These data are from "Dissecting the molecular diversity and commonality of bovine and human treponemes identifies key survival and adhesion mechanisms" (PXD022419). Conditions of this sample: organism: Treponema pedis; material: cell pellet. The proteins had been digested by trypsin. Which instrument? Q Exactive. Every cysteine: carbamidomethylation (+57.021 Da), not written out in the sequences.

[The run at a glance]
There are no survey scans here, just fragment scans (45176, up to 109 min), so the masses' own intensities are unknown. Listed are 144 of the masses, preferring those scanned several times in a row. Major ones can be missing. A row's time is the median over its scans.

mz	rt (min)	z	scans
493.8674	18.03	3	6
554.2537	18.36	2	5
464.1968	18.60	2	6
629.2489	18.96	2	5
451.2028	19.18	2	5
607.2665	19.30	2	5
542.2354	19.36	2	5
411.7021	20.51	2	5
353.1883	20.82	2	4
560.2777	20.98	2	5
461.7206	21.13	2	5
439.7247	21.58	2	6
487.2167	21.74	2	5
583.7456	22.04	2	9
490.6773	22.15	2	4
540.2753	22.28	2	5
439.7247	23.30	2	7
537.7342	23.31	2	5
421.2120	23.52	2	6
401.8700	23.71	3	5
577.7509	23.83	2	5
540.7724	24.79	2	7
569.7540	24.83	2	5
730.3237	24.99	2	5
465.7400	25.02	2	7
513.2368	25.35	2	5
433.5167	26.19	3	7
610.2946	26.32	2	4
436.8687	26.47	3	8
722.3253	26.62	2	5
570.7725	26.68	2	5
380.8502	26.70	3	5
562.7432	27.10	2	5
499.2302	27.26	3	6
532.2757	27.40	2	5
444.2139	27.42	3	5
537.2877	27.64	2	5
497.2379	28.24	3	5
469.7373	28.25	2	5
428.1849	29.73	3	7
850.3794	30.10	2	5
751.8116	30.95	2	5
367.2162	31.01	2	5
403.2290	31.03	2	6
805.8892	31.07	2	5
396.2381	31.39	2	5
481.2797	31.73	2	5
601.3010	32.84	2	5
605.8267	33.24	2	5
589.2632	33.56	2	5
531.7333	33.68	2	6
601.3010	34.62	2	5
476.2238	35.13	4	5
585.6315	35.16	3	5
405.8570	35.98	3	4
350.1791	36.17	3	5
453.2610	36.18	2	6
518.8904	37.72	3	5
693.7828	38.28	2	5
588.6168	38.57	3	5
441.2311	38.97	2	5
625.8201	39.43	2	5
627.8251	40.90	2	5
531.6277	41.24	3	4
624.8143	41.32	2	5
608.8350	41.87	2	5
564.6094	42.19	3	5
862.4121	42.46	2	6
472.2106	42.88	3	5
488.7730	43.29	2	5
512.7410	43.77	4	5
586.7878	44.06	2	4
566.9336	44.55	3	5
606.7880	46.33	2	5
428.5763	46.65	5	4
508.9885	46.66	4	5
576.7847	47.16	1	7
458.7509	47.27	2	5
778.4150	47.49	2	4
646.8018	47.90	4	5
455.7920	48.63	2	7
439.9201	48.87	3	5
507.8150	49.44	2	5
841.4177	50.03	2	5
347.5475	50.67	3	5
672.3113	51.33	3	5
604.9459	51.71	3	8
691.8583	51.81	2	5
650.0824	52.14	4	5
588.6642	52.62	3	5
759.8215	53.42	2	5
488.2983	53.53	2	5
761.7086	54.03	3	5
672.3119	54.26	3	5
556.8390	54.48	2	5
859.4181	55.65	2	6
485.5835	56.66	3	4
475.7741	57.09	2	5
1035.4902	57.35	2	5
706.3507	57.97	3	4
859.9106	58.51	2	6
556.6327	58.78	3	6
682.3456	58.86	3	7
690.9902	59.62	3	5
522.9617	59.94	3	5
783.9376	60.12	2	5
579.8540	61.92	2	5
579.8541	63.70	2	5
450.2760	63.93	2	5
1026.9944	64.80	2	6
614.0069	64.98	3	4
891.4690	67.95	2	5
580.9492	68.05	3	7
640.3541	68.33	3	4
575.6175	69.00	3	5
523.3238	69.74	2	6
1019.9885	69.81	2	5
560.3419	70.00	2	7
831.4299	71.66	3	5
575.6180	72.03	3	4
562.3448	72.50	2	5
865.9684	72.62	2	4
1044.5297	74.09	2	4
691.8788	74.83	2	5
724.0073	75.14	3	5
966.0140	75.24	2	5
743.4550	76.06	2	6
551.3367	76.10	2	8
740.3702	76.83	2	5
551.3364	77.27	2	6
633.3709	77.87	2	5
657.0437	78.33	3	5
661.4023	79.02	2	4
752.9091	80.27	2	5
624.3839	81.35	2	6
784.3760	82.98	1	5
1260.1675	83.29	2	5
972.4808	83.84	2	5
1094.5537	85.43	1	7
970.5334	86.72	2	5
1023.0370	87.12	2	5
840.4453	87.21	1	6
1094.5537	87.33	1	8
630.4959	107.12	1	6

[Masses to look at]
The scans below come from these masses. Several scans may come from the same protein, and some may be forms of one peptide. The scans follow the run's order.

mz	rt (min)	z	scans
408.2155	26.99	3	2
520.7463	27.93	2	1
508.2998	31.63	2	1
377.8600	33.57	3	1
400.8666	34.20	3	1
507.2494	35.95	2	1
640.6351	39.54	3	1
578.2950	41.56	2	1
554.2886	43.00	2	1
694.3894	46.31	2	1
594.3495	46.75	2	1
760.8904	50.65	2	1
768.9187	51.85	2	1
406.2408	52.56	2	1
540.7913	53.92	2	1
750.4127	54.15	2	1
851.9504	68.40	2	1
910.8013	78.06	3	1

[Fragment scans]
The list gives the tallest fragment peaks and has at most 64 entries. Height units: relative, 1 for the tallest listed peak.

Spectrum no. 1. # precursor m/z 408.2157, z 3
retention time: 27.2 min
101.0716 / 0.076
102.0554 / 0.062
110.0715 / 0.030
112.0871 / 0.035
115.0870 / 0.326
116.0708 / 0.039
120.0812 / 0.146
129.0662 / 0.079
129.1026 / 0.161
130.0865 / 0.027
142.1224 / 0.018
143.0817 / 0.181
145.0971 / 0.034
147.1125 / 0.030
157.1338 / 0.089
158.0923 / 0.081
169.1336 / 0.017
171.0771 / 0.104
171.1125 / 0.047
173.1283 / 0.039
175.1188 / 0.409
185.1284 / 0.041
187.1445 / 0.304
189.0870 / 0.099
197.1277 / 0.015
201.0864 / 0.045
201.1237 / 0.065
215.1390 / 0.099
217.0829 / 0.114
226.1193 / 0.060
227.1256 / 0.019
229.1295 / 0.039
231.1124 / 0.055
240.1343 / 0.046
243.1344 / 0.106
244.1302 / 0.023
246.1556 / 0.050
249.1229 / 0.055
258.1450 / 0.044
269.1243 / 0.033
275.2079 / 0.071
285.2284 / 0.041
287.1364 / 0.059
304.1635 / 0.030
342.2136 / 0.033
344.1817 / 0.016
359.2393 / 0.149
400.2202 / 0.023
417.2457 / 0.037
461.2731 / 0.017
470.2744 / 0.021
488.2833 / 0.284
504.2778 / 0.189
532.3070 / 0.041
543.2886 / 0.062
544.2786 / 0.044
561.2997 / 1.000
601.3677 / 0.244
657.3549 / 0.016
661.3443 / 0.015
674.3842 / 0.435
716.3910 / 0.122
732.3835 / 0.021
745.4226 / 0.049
First choice: TIEFAEAADKK, 99%
Protein: Uncharacterized protein (TPE_2503, S5ZX02, Treponema pedis)
Ion assignments:
* 102.0554 = immonium E
* 120.0812 = immonium F
* 129.1026 = y1-H2O
* 130.0865 = y1-NH3
* 147.1125 = y1
* 187.1445 = a2
* 197.1277 = b2-H2O
* 215.1390 = b2
* 258.1450 = y5-NH3 2+
* 275.2079 = y2
* 344.1817 = b3
* 461.2731 = y4
* 532.3070 = y5
* 544.2786 = b5-H2O
* 561.2997 = y10 2+
* 661.3443 = y6
* 732.3835 = y7
Probably co-isolated: AALGSLER, charge 2, m/z 408.73; its peaks: b2 143.0817, y1 175.1188, y2 304.1635, b5 400.2202, y3 417.2457, y4 504.2778, y6 674.3842, y7 745.4226

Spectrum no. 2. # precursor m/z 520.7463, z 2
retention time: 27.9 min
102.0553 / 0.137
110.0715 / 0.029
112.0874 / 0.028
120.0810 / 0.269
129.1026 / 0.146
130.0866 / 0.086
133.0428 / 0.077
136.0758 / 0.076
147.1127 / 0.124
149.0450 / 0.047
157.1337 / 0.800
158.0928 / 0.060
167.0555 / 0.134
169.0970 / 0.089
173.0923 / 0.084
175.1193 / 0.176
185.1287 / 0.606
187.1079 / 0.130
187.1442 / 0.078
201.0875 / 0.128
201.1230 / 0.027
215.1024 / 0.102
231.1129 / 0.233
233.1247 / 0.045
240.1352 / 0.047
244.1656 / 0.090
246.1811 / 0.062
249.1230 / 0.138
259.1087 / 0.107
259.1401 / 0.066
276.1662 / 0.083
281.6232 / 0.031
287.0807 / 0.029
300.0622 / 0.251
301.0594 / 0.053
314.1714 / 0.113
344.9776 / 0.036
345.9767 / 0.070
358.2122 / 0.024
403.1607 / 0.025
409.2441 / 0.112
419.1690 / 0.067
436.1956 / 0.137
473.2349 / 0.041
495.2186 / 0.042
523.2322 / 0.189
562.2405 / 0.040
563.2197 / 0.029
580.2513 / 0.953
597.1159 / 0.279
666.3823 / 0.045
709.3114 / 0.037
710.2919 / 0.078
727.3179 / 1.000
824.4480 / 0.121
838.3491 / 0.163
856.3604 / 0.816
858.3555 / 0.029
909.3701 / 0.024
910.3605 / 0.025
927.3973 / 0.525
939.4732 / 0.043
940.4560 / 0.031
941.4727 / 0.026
First choice: LAEFGSCTR, 50% / IAEFGSCTR, 50%
These differ only by I and L, which have the same mass.
Protein: Threonine--tRNA ligase (thrS, A0AA87NLQ4, Treponema medium)
Ion assignments for the first candidate:
* 102.0553 = immonium E
* 112.0874 = immonium R-NH3
* 120.0810 = immonium F
* 133.0428 = immonium C(cam)
* 157.1337 = a2
* 158.0928 = y1-NH3
* 173.0923 = AE-CO internal
* 175.1193 = y1
* 185.1287 = b2
* 201.0875 = AE internal
* 259.1401 = y2-NH3
* 276.1662 = y2
* 281.6232 = y5-H2O 2+
* 314.1714 = b3
* 419.1690 = y3-NH3
* 436.1956 = y3
* 523.2322 = y4
* 562.2405 = y5-H2O
* 563.2197 = y5-NH3
* 580.2513 = y5
* 709.3114 = y6-H2O
* 710.2919 = y6-NH3
* 727.3179 = y6
* 838.3491 = y7-H2O
* 856.3604 = y7
* 927.3973 = y8

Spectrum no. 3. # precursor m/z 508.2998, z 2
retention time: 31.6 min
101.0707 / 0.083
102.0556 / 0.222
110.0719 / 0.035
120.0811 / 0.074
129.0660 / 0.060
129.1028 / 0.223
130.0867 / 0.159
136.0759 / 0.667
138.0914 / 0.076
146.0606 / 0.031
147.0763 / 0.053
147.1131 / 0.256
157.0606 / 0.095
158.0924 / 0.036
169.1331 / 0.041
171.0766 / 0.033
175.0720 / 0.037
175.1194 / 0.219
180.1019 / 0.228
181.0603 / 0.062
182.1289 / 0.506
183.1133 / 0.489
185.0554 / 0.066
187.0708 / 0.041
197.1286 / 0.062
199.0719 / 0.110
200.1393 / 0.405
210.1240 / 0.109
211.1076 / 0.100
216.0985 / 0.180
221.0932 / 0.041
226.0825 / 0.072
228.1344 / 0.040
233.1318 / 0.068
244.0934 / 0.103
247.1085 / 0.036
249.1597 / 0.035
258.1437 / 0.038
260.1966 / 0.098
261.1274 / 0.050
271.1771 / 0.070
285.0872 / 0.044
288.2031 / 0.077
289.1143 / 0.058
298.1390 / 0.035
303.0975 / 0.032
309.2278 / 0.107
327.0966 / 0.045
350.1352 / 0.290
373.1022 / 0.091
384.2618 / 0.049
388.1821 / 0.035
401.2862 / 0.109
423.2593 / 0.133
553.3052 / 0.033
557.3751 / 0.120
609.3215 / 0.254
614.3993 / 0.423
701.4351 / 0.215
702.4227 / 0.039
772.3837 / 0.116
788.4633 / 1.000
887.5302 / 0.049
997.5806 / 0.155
First choice: no reliable match

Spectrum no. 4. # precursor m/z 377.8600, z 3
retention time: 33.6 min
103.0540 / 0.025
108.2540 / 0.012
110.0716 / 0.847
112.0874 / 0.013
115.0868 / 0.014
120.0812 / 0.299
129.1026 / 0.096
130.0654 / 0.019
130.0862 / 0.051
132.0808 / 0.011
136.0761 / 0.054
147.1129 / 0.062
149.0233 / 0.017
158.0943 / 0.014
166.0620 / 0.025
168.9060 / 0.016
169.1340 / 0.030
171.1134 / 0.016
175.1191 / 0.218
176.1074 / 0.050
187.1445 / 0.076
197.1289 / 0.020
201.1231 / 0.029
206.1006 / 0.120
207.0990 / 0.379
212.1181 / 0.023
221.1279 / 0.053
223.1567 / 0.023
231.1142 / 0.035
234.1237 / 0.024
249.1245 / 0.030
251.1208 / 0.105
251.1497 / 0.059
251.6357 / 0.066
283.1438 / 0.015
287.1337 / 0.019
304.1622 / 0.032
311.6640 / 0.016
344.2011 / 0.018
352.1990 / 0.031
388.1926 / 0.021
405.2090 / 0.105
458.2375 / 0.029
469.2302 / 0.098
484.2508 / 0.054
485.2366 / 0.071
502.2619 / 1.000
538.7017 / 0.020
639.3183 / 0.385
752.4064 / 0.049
First choice: MFTLHPTER, 99%
Protein: Uncharacterized protein (TPE_2503, S5ZX02, Treponema pedis)
Ion assignments:
* 110.0716 = immonium H
* 112.0874 = immonium R-NH3
* 120.0812 = immonium F
* 158.0943 = y1-NH3
* 175.1191 = y1
* 221.1279 = FT-CO internal
* 223.1567 = LH-CO internal
* 231.1142 = FT-H2O internal
* 249.1245 = FT internal
* 251.1208 = a2
* 251.1497 = LH internal
* 251.6357 = y4 2+
* 287.1337 = y2-NH3
* 304.1622 = y2
* 352.1990 = TLH internal
* 405.2090 = y3
* 484.2508 = y4-H2O
* 485.2366 = y4-NH3
* 502.2619 = y4
* 639.3183 = y5
* 752.4064 = y6

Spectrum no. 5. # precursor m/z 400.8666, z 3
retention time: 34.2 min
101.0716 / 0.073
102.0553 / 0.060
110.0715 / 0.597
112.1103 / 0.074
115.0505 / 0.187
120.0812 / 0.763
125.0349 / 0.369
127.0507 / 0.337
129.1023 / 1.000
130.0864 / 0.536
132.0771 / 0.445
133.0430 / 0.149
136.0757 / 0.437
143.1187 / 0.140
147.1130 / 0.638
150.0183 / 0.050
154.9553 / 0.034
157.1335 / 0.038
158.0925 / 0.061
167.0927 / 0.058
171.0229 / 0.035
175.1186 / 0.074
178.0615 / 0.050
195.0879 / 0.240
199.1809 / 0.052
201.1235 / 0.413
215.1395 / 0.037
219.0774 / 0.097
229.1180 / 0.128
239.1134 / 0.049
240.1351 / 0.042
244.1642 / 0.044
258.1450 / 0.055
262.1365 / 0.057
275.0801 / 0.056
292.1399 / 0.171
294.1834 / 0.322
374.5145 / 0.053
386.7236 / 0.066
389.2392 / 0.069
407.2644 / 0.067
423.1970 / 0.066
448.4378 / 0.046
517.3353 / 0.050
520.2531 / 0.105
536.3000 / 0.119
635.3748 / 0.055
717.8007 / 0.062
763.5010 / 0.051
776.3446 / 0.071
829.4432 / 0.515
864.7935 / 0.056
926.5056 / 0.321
First choice: NCPGHVEIFK, 99%
Protein: Threonine--tRNA ligase (thrS, A0AA87NLQ4, Treponema medium)
Ion assignments:
* 102.0553 = immonium E
* 110.0715 = immonium H
* 120.0812 = immonium F
* 129.1023 = y1-H2O
* 130.0864 = y1-NH3
* 133.0430 = immonium C(cam)
* 147.1130 = y1
* 167.0927 = GH-CO internal
* 195.0879 = GH internal
* 201.1235 = VE-CO internal
* 229.1180 = VE internal
* 275.0801 = b2
* 292.1399 = PGH internal
* 294.1834 = y2
* 386.7236 = y6 2+
* 407.2644 = y3
* 423.1970 = GHVE internal
* 520.2531 = PGHVE internal
* 536.3000 = y4
* 635.3748 = y5
* 829.4432 = y7
* 926.5056 = y8

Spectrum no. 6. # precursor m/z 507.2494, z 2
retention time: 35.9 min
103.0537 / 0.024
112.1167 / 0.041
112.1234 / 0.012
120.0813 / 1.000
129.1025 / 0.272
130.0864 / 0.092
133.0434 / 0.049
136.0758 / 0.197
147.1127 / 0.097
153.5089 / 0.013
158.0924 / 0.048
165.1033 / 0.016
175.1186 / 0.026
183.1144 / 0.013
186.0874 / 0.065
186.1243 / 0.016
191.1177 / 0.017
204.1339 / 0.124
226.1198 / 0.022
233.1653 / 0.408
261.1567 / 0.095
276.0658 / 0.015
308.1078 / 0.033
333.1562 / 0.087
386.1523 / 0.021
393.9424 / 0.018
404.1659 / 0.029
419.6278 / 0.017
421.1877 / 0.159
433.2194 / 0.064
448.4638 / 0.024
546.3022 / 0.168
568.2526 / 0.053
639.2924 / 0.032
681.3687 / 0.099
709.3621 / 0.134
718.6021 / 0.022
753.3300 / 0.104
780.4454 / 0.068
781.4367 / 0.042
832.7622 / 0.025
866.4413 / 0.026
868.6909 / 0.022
First choice: FINAFCNK, 99%
Protein: Methyl-accepting chemotaxis protein (TPE_0137, S5ZXA3, Treponema pedis)
Ion assignments:
* 120.0813 = immonium F
* 129.1025 = y1-H2O
* 130.0864 = y1-NH3
* 133.0434 = immonium C(cam)
* 147.1127 = y1
* 158.0924 = NA-CO internal
* 186.0874 = NA internal
* 233.1653 = a2
* 261.1567 = b2
* 308.1078 = FC internal
* 333.1562 = NAF internal
* 404.1659 = y3-NH3
* 421.1877 = y3
* 568.2526 = y4
* 639.2924 = y5
* 753.3300 = b6

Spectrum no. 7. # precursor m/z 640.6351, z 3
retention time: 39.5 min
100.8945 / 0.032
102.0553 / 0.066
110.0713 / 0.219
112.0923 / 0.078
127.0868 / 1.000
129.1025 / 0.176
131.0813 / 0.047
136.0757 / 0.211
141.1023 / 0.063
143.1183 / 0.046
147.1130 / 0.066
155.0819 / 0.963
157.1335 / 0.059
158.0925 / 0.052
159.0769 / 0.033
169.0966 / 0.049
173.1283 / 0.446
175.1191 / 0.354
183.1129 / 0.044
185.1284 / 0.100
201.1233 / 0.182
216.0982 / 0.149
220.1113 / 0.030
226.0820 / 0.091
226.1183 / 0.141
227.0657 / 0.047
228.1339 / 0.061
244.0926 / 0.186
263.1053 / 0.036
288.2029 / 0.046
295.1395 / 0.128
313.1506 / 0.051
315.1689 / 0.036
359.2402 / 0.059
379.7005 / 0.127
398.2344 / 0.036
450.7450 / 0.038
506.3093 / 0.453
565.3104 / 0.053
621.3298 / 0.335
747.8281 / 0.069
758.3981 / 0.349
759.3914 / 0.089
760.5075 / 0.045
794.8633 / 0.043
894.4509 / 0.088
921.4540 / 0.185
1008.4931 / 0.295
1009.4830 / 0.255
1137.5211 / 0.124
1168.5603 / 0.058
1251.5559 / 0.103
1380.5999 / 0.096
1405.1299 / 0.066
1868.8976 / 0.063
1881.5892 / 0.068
First choice: GPASINENESYHDFAIR, 99%
Protein: Methyl-accepting chemotaxis protein (TPE_0137, S5ZXA3, Treponema pedis)
Ion assignments:
* 102.0553 = immonium E
* 110.0713 = immonium H
* 127.0868 = a2
* 131.0813 = AS-CO internal
* 136.0757 = immonium Y
* 141.1023 = PA-CO internal
* 155.0819 = b2
* 157.1335 = AI-CO internal
* 158.0925 = y1-NH3
* 159.0769 = AS internal
* 169.0966 = PA internal
* 173.1283 = SI-CO internal
* 175.1191 = y1
* 183.1129 = SI-H2O internal
* 185.1284 = AI internal
* 201.1233 = SI internal
* 216.0982 = NE-CO internal
* 226.0820 = NE-H2O internal
* 226.1183 = b3
* 228.1339 = IN internal
* 244.0926 = NE internal
* 288.2029 = y2
* 295.1395 = b4-H2O
* 313.1506 = b4
* 315.1689 = SIN internal
* 359.2402 = y3
* 379.7005 = y6 2+
* 506.3093 = y4
* 621.3298 = y5
* 747.8281 = y12 2+
* 758.3981 = y6
* 921.4540 = y7
* 1008.4931 = y8
* 1137.5211 = y9
* 1251.5559 = y10
* 1380.5999 = y11

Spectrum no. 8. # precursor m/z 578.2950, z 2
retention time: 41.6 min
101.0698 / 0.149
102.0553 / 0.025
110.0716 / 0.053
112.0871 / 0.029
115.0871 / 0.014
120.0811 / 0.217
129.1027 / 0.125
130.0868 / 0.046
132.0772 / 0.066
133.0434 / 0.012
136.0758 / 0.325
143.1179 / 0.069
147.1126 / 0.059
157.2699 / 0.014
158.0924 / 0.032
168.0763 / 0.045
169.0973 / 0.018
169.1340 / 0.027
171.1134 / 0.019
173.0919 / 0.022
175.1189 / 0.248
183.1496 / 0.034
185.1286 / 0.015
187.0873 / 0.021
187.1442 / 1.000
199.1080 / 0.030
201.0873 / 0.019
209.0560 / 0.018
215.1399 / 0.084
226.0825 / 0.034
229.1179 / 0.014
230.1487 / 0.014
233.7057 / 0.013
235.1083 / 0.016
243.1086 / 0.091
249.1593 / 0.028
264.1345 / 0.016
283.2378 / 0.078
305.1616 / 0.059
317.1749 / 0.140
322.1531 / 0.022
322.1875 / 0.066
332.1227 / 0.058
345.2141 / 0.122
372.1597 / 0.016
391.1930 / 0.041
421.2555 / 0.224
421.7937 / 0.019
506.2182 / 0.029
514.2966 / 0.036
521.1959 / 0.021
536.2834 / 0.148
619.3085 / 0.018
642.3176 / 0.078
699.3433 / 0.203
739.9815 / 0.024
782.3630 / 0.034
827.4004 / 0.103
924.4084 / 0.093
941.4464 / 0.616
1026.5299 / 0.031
First choice: TINQYDVFR, 99%
Protein: Methyl-accepting chemotaxis protein (TPE_0137, S5ZXA3, Treponema pedis)
Ion assignments:
* 101.0698 = immonium Q
* 112.0871 = immonium R-NH3
* 120.0811 = immonium F
* 136.0758 = immonium Y
* 158.0924 = y1-NH3
* 175.1189 = y1
* 187.1442 = a2
* 215.1399 = b2
* 243.1086 = NQ internal
* 305.1616 = y2-NH3
* 322.1875 = y2
* 421.2555 = y3
* 521.1959 = NQYD internal
* 536.2834 = y4
* 699.3433 = y5
* 827.4004 = y6
* 941.4464 = y7

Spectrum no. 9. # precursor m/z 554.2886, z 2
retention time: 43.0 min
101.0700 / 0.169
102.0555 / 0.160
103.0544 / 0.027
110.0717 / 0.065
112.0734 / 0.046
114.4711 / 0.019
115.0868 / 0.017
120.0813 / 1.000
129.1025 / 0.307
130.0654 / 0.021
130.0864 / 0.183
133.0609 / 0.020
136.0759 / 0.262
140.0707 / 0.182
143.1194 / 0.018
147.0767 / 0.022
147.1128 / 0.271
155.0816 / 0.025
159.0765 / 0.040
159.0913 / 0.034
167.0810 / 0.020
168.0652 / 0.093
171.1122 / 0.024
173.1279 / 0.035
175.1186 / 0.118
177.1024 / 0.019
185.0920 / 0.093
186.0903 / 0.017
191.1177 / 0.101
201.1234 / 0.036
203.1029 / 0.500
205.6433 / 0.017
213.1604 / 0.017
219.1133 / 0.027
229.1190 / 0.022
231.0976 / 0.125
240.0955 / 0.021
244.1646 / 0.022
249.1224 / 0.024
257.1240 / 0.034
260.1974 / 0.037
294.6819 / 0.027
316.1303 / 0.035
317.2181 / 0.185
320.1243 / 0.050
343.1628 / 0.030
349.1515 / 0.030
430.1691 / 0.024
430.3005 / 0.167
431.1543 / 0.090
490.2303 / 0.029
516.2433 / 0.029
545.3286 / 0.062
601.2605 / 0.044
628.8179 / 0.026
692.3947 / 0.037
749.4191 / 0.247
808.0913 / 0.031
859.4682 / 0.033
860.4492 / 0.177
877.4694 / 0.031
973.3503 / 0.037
First choice: TEQGFDLGLK, 99%
Protein: Zinc metalloprotease (TPE_2150, S6A8Y2, Treponema pedis)
Ion assignments:
* 101.0700 = immonium Q
* 102.0555 = immonium E
* 120.0813 = immonium F
* 129.1025 = y1-H2O
* 130.0864 = y1-NH3
* 143.1194 = LG-CO internal
* 147.1128 = y1
* 171.1122 = LG internal
* 201.1234 = DL-CO internal
* 203.1029 = a2
* 229.1190 = DL internal
* 231.0976 = b2
* 260.1974 = y2
* 317.2181 = y3
* 320.1243 = GFD internal
* 430.3005 = y4
* 545.3286 = y5
* 692.3947 = y6
* 749.4191 = y7
* 859.4682 = y8-H2O
* 860.4492 = y8-NH3
* 877.4694 = y8

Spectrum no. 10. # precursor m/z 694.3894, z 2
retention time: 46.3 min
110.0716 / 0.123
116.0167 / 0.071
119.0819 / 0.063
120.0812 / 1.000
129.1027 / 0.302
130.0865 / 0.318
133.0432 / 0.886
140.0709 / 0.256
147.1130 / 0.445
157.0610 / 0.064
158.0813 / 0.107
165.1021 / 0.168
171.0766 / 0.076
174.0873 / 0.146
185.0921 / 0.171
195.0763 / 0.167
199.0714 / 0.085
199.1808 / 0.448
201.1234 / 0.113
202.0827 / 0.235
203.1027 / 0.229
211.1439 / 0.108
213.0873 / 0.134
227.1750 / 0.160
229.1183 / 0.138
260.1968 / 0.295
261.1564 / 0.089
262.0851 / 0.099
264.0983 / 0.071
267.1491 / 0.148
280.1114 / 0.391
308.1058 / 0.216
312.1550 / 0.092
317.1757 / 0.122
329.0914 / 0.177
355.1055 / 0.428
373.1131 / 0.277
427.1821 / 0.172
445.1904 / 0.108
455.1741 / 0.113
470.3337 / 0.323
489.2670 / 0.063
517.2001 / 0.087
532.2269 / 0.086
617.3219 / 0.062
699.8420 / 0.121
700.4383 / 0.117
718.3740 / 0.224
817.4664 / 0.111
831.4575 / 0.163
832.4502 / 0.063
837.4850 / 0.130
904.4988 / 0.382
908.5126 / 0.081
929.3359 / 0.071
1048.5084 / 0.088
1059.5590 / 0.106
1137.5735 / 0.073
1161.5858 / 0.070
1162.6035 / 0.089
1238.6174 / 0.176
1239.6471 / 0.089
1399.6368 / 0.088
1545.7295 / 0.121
First choice: LILDNETIETVK, 90%
Protein: Uncharacterized protein (TPE_2503, S5ZX02, Treponema pedis)
Ion assignments:
* 129.1027 = y1-H2O
* 130.0865 = y1-NH3
* 147.1130 = y1
* 199.1808 = a2
* 227.1750 = b2
* 1048.5084 = y9
* 1161.5858 = y10
Probably co-isolated: ESIDILTQEVNK, charge 2, m/z 694.86; its peaks: y2 261.1564, b4 445.1904, y4 489.2670, y5 617.3219, y6 718.3740, y7 831.4575

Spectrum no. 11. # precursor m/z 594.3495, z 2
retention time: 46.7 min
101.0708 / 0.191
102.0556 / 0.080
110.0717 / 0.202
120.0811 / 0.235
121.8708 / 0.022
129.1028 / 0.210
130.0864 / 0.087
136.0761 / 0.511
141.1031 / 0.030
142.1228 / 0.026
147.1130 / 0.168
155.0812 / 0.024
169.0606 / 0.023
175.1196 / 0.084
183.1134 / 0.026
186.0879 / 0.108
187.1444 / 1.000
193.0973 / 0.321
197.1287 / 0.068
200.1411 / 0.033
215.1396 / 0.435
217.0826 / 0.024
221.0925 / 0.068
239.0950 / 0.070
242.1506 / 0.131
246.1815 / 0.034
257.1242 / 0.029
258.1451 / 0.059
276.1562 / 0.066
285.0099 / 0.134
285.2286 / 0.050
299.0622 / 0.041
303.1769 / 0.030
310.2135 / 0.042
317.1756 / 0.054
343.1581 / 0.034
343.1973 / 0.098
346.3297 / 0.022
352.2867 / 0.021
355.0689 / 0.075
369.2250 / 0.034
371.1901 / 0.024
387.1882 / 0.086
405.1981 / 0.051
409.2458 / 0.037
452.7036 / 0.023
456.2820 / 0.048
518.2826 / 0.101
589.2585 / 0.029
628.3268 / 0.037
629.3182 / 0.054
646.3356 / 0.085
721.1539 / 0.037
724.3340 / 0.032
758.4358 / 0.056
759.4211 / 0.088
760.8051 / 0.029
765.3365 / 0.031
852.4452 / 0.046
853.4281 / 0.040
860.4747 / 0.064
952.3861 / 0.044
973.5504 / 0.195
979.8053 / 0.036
First choice: TLLTIQIEEK, 99%
Protein: Methyl-accepting chemotaxis protein (TPE_0137, S5ZXA3, Treponema pedis)
Ion assignments:
* 101.0708 = immonium Q
* 102.0556 = immonium E
* 129.1028 = y1-H2O
* 130.0864 = y1-NH3
* 147.1130 = y1
* 187.1444 = a2
* 197.1287 = b2-H2O
* 215.1396 = b2
* 242.1506 = IQ internal
* 258.1451 = y2-H2O
* 276.1562 = y2
* 310.2135 = b3-H2O
* 343.1973 = TIQ internal
* 371.1901 = QIE internal
* 387.1882 = y3-H2O
* 405.1981 = y3
* 456.2820 = LTIQ internal
* 518.2826 = y4
* 628.3268 = y5-H2O
* 629.3182 = y5-NH3
* 646.3356 = y5
* 759.4211 = y6
* 860.4747 = y7
* 973.5504 = y8

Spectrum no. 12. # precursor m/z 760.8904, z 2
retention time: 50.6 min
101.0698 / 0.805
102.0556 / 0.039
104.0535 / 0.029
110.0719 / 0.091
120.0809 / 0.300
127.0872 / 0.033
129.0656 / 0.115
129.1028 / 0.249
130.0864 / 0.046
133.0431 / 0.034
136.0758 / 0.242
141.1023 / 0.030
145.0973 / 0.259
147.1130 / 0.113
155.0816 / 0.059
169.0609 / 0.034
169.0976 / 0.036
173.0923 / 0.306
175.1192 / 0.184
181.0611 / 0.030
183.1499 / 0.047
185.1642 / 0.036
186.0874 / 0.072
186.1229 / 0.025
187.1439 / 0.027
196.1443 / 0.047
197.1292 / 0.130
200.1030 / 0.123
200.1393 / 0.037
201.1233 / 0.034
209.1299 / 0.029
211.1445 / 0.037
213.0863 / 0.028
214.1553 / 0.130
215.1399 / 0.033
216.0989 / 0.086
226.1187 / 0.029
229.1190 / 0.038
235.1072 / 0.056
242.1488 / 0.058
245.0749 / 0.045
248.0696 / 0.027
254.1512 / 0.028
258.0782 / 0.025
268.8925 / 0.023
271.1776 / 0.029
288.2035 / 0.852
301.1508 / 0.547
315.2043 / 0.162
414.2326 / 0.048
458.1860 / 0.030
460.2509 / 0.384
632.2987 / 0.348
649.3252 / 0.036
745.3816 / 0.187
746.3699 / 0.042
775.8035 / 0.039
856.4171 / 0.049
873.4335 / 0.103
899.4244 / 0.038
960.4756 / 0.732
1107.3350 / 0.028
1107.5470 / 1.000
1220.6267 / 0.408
First choice: TAQIFSQLGDGDLR, 99%
Protein: Methyl-accepting chemotaxis protein (TPE_0137, S5ZXA3, Treponema pedis)
Ion assignments:
* 101.0698 = immonium Q
* 120.0809 = immonium F
* 145.0973 = a2
* 155.0816 = b2-H2O
* 173.0923 = b2
* 175.1192 = y1
* 200.1030 = AQ internal
* 201.1233 = DL-CO internal
* 214.1553 = QI-CO internal
* 216.0989 = SQ internal
* 229.1190 = DL internal
* 235.1072 = FS internal
* 242.1488 = QI internal
* 271.1776 = y2-NH3
* 288.2035 = y2
* 301.1508 = b3
* 414.2326 = b4
* 460.2509 = y4
* 632.2987 = y6
* 745.3816 = y7
* 856.4171 = y8-NH3
* 873.4335 = y8
* 960.4756 = y9
* 1107.5470 = y10
* 1220.6267 = y11

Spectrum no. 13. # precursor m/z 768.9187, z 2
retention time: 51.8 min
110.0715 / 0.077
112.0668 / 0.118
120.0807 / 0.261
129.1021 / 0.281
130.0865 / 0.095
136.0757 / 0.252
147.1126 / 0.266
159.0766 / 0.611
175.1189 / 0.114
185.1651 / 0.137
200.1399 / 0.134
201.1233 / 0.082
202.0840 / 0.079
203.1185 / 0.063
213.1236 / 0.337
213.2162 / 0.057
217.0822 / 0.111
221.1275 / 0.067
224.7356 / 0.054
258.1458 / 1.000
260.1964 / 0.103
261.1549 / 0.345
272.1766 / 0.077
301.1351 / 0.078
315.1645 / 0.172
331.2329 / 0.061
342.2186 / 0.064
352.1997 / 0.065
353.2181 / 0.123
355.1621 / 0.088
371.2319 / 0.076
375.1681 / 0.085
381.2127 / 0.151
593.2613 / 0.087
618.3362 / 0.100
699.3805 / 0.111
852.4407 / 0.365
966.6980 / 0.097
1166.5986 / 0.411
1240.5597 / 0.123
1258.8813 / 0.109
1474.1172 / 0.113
First choice: SAVISNISFSAEALK, 99%
Protein: HAD superfamily hydrolase (TPE_2256, S5ZWG2, Treponema pedis)
Ion assignments:
* 120.0807 = immonium F
* 129.1021 = y1-H2O
* 130.0865 = y1-NH3
* 147.1126 = y1
* 159.0766 = b2
* 201.1233 = IS internal
* 202.0840 = SN internal
* 258.1458 = b3
* 260.1964 = y2
* 315.1645 = ISN internal
* 331.2329 = y3
* 353.2181 = b4-H2O
* 371.2319 = b4
* 618.3362 = y6
* 852.4407 = y8
* 1166.5986 = y11

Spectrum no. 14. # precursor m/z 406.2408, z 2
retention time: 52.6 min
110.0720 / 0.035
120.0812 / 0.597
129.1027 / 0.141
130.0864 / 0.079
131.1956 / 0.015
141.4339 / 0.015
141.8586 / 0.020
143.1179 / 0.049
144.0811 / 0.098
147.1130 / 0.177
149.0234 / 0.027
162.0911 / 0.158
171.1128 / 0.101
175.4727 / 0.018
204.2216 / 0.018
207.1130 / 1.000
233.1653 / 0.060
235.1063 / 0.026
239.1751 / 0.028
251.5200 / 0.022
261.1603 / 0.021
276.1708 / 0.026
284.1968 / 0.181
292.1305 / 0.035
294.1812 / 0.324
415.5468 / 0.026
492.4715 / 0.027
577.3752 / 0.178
First choice: SFGLLFK, 55%
Protein: Zinc metalloprotease (TPE_2150, S6A8Y2, Treponema pedis), if the peptide is right
Ion assignments:
* 120.0812 = immonium F
* 129.1027 = y1-H2O
* 130.0864 = y1-NH3
* 143.1179 = GL-CO internal
* 147.1130 = y1
* 171.1128 = GL internal
* 207.1130 = a2
* 233.1653 = LF-CO internal
* 235.1063 = b2
* 261.1603 = LF internal
* 276.1708 = y2-H2O
* 284.1968 = GLL internal
* 292.1305 = b3
* 294.1812 = y2
* 577.3752 = y5

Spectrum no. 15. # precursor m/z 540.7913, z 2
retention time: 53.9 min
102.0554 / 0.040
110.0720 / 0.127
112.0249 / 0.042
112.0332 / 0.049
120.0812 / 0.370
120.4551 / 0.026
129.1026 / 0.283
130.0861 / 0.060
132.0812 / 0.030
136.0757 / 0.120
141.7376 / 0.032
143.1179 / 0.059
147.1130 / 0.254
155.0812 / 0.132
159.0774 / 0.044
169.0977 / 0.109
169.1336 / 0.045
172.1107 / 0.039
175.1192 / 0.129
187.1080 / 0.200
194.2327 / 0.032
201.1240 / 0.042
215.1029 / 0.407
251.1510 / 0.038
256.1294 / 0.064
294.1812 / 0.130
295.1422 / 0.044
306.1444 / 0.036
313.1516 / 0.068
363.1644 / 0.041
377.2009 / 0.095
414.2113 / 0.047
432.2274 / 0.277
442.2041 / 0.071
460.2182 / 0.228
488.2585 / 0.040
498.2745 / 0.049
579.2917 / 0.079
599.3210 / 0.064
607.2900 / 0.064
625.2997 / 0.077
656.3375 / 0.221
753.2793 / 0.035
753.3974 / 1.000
First choice: VDIPGTGFFK, 99%
Protein: Zinc metalloprotease (TPE_2150, S6A8Y2, Treponema pedis)
Ion assignments:
* 120.0812 = immonium F
* 129.1026 = y1-H2O
* 130.0861 = y1-NH3
* 147.1130 = y1
* 155.0812 = PG internal
* 159.0774 = GT internal
* 187.1080 = a2
* 215.1029 = b2
* 256.1294 = PGT internal
* 294.1812 = y2
* 295.1422 = FF internal
* 306.1444 = TGF internal
* 313.1516 = PGTG internal
* 363.1644 = GTGF internal
* 377.2009 = y7 2+
* 460.2182 = PGTGF internal
* 498.2745 = y4
* 599.3210 = y5
* 607.2900 = PGTGFF internal
* 656.3375 = y6
* 753.3974 = y7

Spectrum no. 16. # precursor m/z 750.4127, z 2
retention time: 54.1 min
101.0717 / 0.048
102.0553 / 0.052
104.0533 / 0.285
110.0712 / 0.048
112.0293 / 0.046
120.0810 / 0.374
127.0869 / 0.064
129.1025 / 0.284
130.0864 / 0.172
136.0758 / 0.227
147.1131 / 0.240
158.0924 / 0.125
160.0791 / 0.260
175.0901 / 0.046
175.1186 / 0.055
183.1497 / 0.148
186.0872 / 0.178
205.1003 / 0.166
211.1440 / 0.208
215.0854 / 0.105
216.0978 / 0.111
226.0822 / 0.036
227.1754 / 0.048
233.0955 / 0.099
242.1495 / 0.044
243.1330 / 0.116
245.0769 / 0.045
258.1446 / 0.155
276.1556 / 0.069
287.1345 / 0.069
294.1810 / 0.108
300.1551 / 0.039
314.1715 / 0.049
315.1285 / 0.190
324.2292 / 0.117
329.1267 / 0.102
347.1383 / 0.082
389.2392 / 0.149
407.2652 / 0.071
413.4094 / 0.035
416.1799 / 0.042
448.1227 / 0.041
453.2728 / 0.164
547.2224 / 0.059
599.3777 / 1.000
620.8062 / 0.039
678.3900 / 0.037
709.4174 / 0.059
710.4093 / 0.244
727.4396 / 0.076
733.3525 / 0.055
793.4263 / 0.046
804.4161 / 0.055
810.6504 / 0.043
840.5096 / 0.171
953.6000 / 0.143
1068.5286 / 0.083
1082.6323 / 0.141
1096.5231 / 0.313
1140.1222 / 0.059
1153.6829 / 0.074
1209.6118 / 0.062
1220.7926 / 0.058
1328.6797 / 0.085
First choice: MTNAEILQPLLEK, 99%
Protein: Uncharacterized protein (TPE_2503, S5ZX02, Treponema pedis)
Ion assignments:
* 101.0717 = immonium Q
* 102.0553 = immonium E
* 104.0533 = immonium M
* 129.1025 = y1-H2O
* 130.0864 = y1-NH3
* 147.1131 = y1
* 158.0924 = NA-CO internal
* 183.1497 = PL-CO internal
* 186.0872 = NA internal
* 205.1003 = a2
* 211.1440 = PL internal
* 215.0854 = b2-H2O
* 216.0978 = TN internal
* 227.1754 = IL internal
* 233.0955 = b2
* 242.1495 = LQ internal
* 243.1330 = EI internal
* 258.1446 = y2-H2O
* 276.1556 = y2
* 287.1345 = TNA internal
* 314.1715 = AEI internal
* 315.1285 = NAE internal
* 324.2292 = PLL internal
* 329.1267 = b3-H2O
* 347.1383 = b3
* 389.2392 = y3
* 416.1799 = TNAE internal
* 453.2728 = PLLE internal
* 547.2224 = b5
* 599.3777 = y5
* 709.4174 = y6-H2O
* 710.4093 = y6-NH3
* 727.4396 = y6
* 840.5096 = y7
* 953.6000 = y8
* 1082.6323 = y9
* 1153.6829 = y10

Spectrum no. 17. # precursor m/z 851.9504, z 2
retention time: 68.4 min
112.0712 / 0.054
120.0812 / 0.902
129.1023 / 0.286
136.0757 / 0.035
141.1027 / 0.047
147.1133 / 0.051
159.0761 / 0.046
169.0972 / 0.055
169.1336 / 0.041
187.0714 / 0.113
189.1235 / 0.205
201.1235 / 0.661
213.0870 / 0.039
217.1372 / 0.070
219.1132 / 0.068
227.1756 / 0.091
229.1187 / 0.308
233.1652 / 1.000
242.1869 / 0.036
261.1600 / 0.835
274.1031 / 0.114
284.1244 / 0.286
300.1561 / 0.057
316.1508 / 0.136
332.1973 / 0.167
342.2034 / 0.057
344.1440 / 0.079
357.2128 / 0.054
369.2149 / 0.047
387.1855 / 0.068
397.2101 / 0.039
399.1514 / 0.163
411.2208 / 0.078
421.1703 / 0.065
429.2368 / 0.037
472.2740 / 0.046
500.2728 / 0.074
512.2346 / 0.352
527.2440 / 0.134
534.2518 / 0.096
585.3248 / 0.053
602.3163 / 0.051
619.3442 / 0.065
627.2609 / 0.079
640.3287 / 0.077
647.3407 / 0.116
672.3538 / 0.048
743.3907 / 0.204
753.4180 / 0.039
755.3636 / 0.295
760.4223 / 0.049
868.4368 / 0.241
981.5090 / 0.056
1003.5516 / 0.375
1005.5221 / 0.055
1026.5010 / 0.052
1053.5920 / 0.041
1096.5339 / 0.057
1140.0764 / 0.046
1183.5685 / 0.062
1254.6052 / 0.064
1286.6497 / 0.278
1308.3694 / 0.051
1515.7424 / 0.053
First choice: LFASDLLKDPADIDIG, 99%
Protein: Uncharacterized protein (TPE_2503, S5ZX02, Treponema pedis)
Ion assignments:
* 120.0812 = immonium F
* 141.1027 = PA-CO internal
* 159.0761 = AS internal
* 169.0972 = PA internal
* 187.0714 = AD internal
* 189.1235 = y2
* 201.1235 = DL-CO internal
* 213.0870 = DP internal
* 219.1132 = FA internal
* 227.1756 = LL internal
* 229.1187 = DL internal
* 233.1652 = a2
* 242.1869 = LK internal
* 261.1600 = b2
* 274.1031 = ASD internal
* 284.1244 = DPA internal
* 300.1561 = ADI internal
* 316.1508 = SDL internal
* 332.1973 = b3
* 342.2034 = DLL internal
* 344.1440 = DID internal
* 357.2128 = LKD internal
* 387.1855 = ASDL internal
* 397.2101 = PADI internal
* 399.1514 = DPAD internal
* 421.1703 = FASD internal
* 429.2368 = SDLL internal
* 512.2346 = PADID internal
* 534.2518 = b5
* 585.3248 = y11 2+
* 619.3442 = a6
* 647.3407 = b6
* 760.4223 = b7
* 1003.5516 = b9

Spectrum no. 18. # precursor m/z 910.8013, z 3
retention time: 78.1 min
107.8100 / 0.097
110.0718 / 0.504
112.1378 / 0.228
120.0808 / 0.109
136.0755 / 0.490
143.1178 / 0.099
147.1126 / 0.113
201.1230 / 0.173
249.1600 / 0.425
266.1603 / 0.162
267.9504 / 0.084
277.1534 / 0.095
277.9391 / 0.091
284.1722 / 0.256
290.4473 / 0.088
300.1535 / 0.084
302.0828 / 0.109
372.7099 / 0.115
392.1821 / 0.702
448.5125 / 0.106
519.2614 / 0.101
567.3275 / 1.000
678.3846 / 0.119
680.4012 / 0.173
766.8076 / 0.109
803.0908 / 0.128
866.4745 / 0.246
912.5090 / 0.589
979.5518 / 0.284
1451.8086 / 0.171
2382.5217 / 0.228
First choice: LYDIACEGMNLVTASILADIPSVHK, 90%
Protein: Uncharacterized protein (TPE_2503, S5ZX02, Treponema pedis)
Ion assignments:
* 110.0718 = immonium H
* 136.0755 = immonium Y
* 147.1126 = y1
* 201.1230 = VT internal
* 249.1600 = a2
* 266.1603 = y2-H2O
* 277.1534 = b2
* 284.1722 = y2
* 300.1535 = DIA internal
* 392.1821 = b3
* 567.3275 = y5
* 680.4012 = y6
* 866.4745 = y8
* 979.5518 = y9

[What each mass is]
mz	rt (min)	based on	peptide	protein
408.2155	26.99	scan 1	TIEFAEAADKK	Uncharacterized protein (S5ZX02)
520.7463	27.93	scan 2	LAEFGSCTR (I or L uncertain)	thrS
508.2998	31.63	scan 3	unlabelled	-
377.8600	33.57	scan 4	MFTLHPTER	Uncharacterized protein (S5ZX02)
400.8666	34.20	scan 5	NCPGHVEIFK	thrS
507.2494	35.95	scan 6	FINAFCNK	Methyl-accepting chemotaxis protein (S5ZXA3)
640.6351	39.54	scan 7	GPASINENESYHDFAIR	Methyl-accepting chemotaxis protein (S5ZXA3)
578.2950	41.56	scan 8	TINQYDVFR	Methyl-accepting chemotaxis protein (S5ZXA3)
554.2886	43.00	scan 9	TEQGFDLGLK	Zinc metalloprotease (S6A8Y2)
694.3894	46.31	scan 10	LILDNETIETVK	Uncharacterized protein (S5ZX02)
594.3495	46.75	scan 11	TLLTIQIEEK	Methyl-accepting chemotaxis protein (S5ZXA3)
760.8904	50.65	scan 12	TAQIFSQLGDGDLR	Methyl-accepting chemotaxis protein (S5ZXA3)
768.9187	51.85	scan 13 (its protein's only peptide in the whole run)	SAVISNISFSAEALK	HAD superfamily hydrolase (S5ZWG2) (rests on one peptide)
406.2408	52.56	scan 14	SFGLLFK (uncertain)	Zinc metalloprotease (S6A8Y2), if the peptide is right
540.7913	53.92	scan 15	VDIPGTGFFK	Zinc metalloprotease (S6A8Y2)
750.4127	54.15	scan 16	MTNAEILQPLLEK	Uncharacterized protein (S5ZX02)
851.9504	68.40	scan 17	LFASDLLKDPADIDIG	Uncharacterized protein (S5ZX02)
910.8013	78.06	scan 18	LYDIACEGMNLVTASILADIPSVHK	Uncharacterized protein (S5ZX02)

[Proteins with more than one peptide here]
- Scans 1, 4, 10, 16, 17 and 18: 6 peptides of Uncharacterized protein (TPE_2503, S5ZX02, Treponema pedis). These scans cover residues 1-13, 19-54, 78-86, 136-147 and 164-179 of its 179 residues.
- Scans 2 and 5: 2 peptides of Threonine--tRNA ligase (thrS, A0AA87NLQ4, Treponema medium). These scans cover residues 275-284 and 297-305 of its 586 residues.
- Scans 6, 7, 8, 11 and 12: 5 peptides of Methyl-accepting chemotaxis protein (TPE_0137, S5ZXA3, Treponema pedis). These scans cover residues 11-20, 81-89, 130-146, 163-170 and 222-235 of its 598 residues.
- Scans 9 and 15: 2 peptides of Zinc metalloprotease (TPE_2150, S6A8Y2, Treponema pedis). These scans cover residues 290-299 and 305-314 of its 450 residues. Scan 14 may belong here too.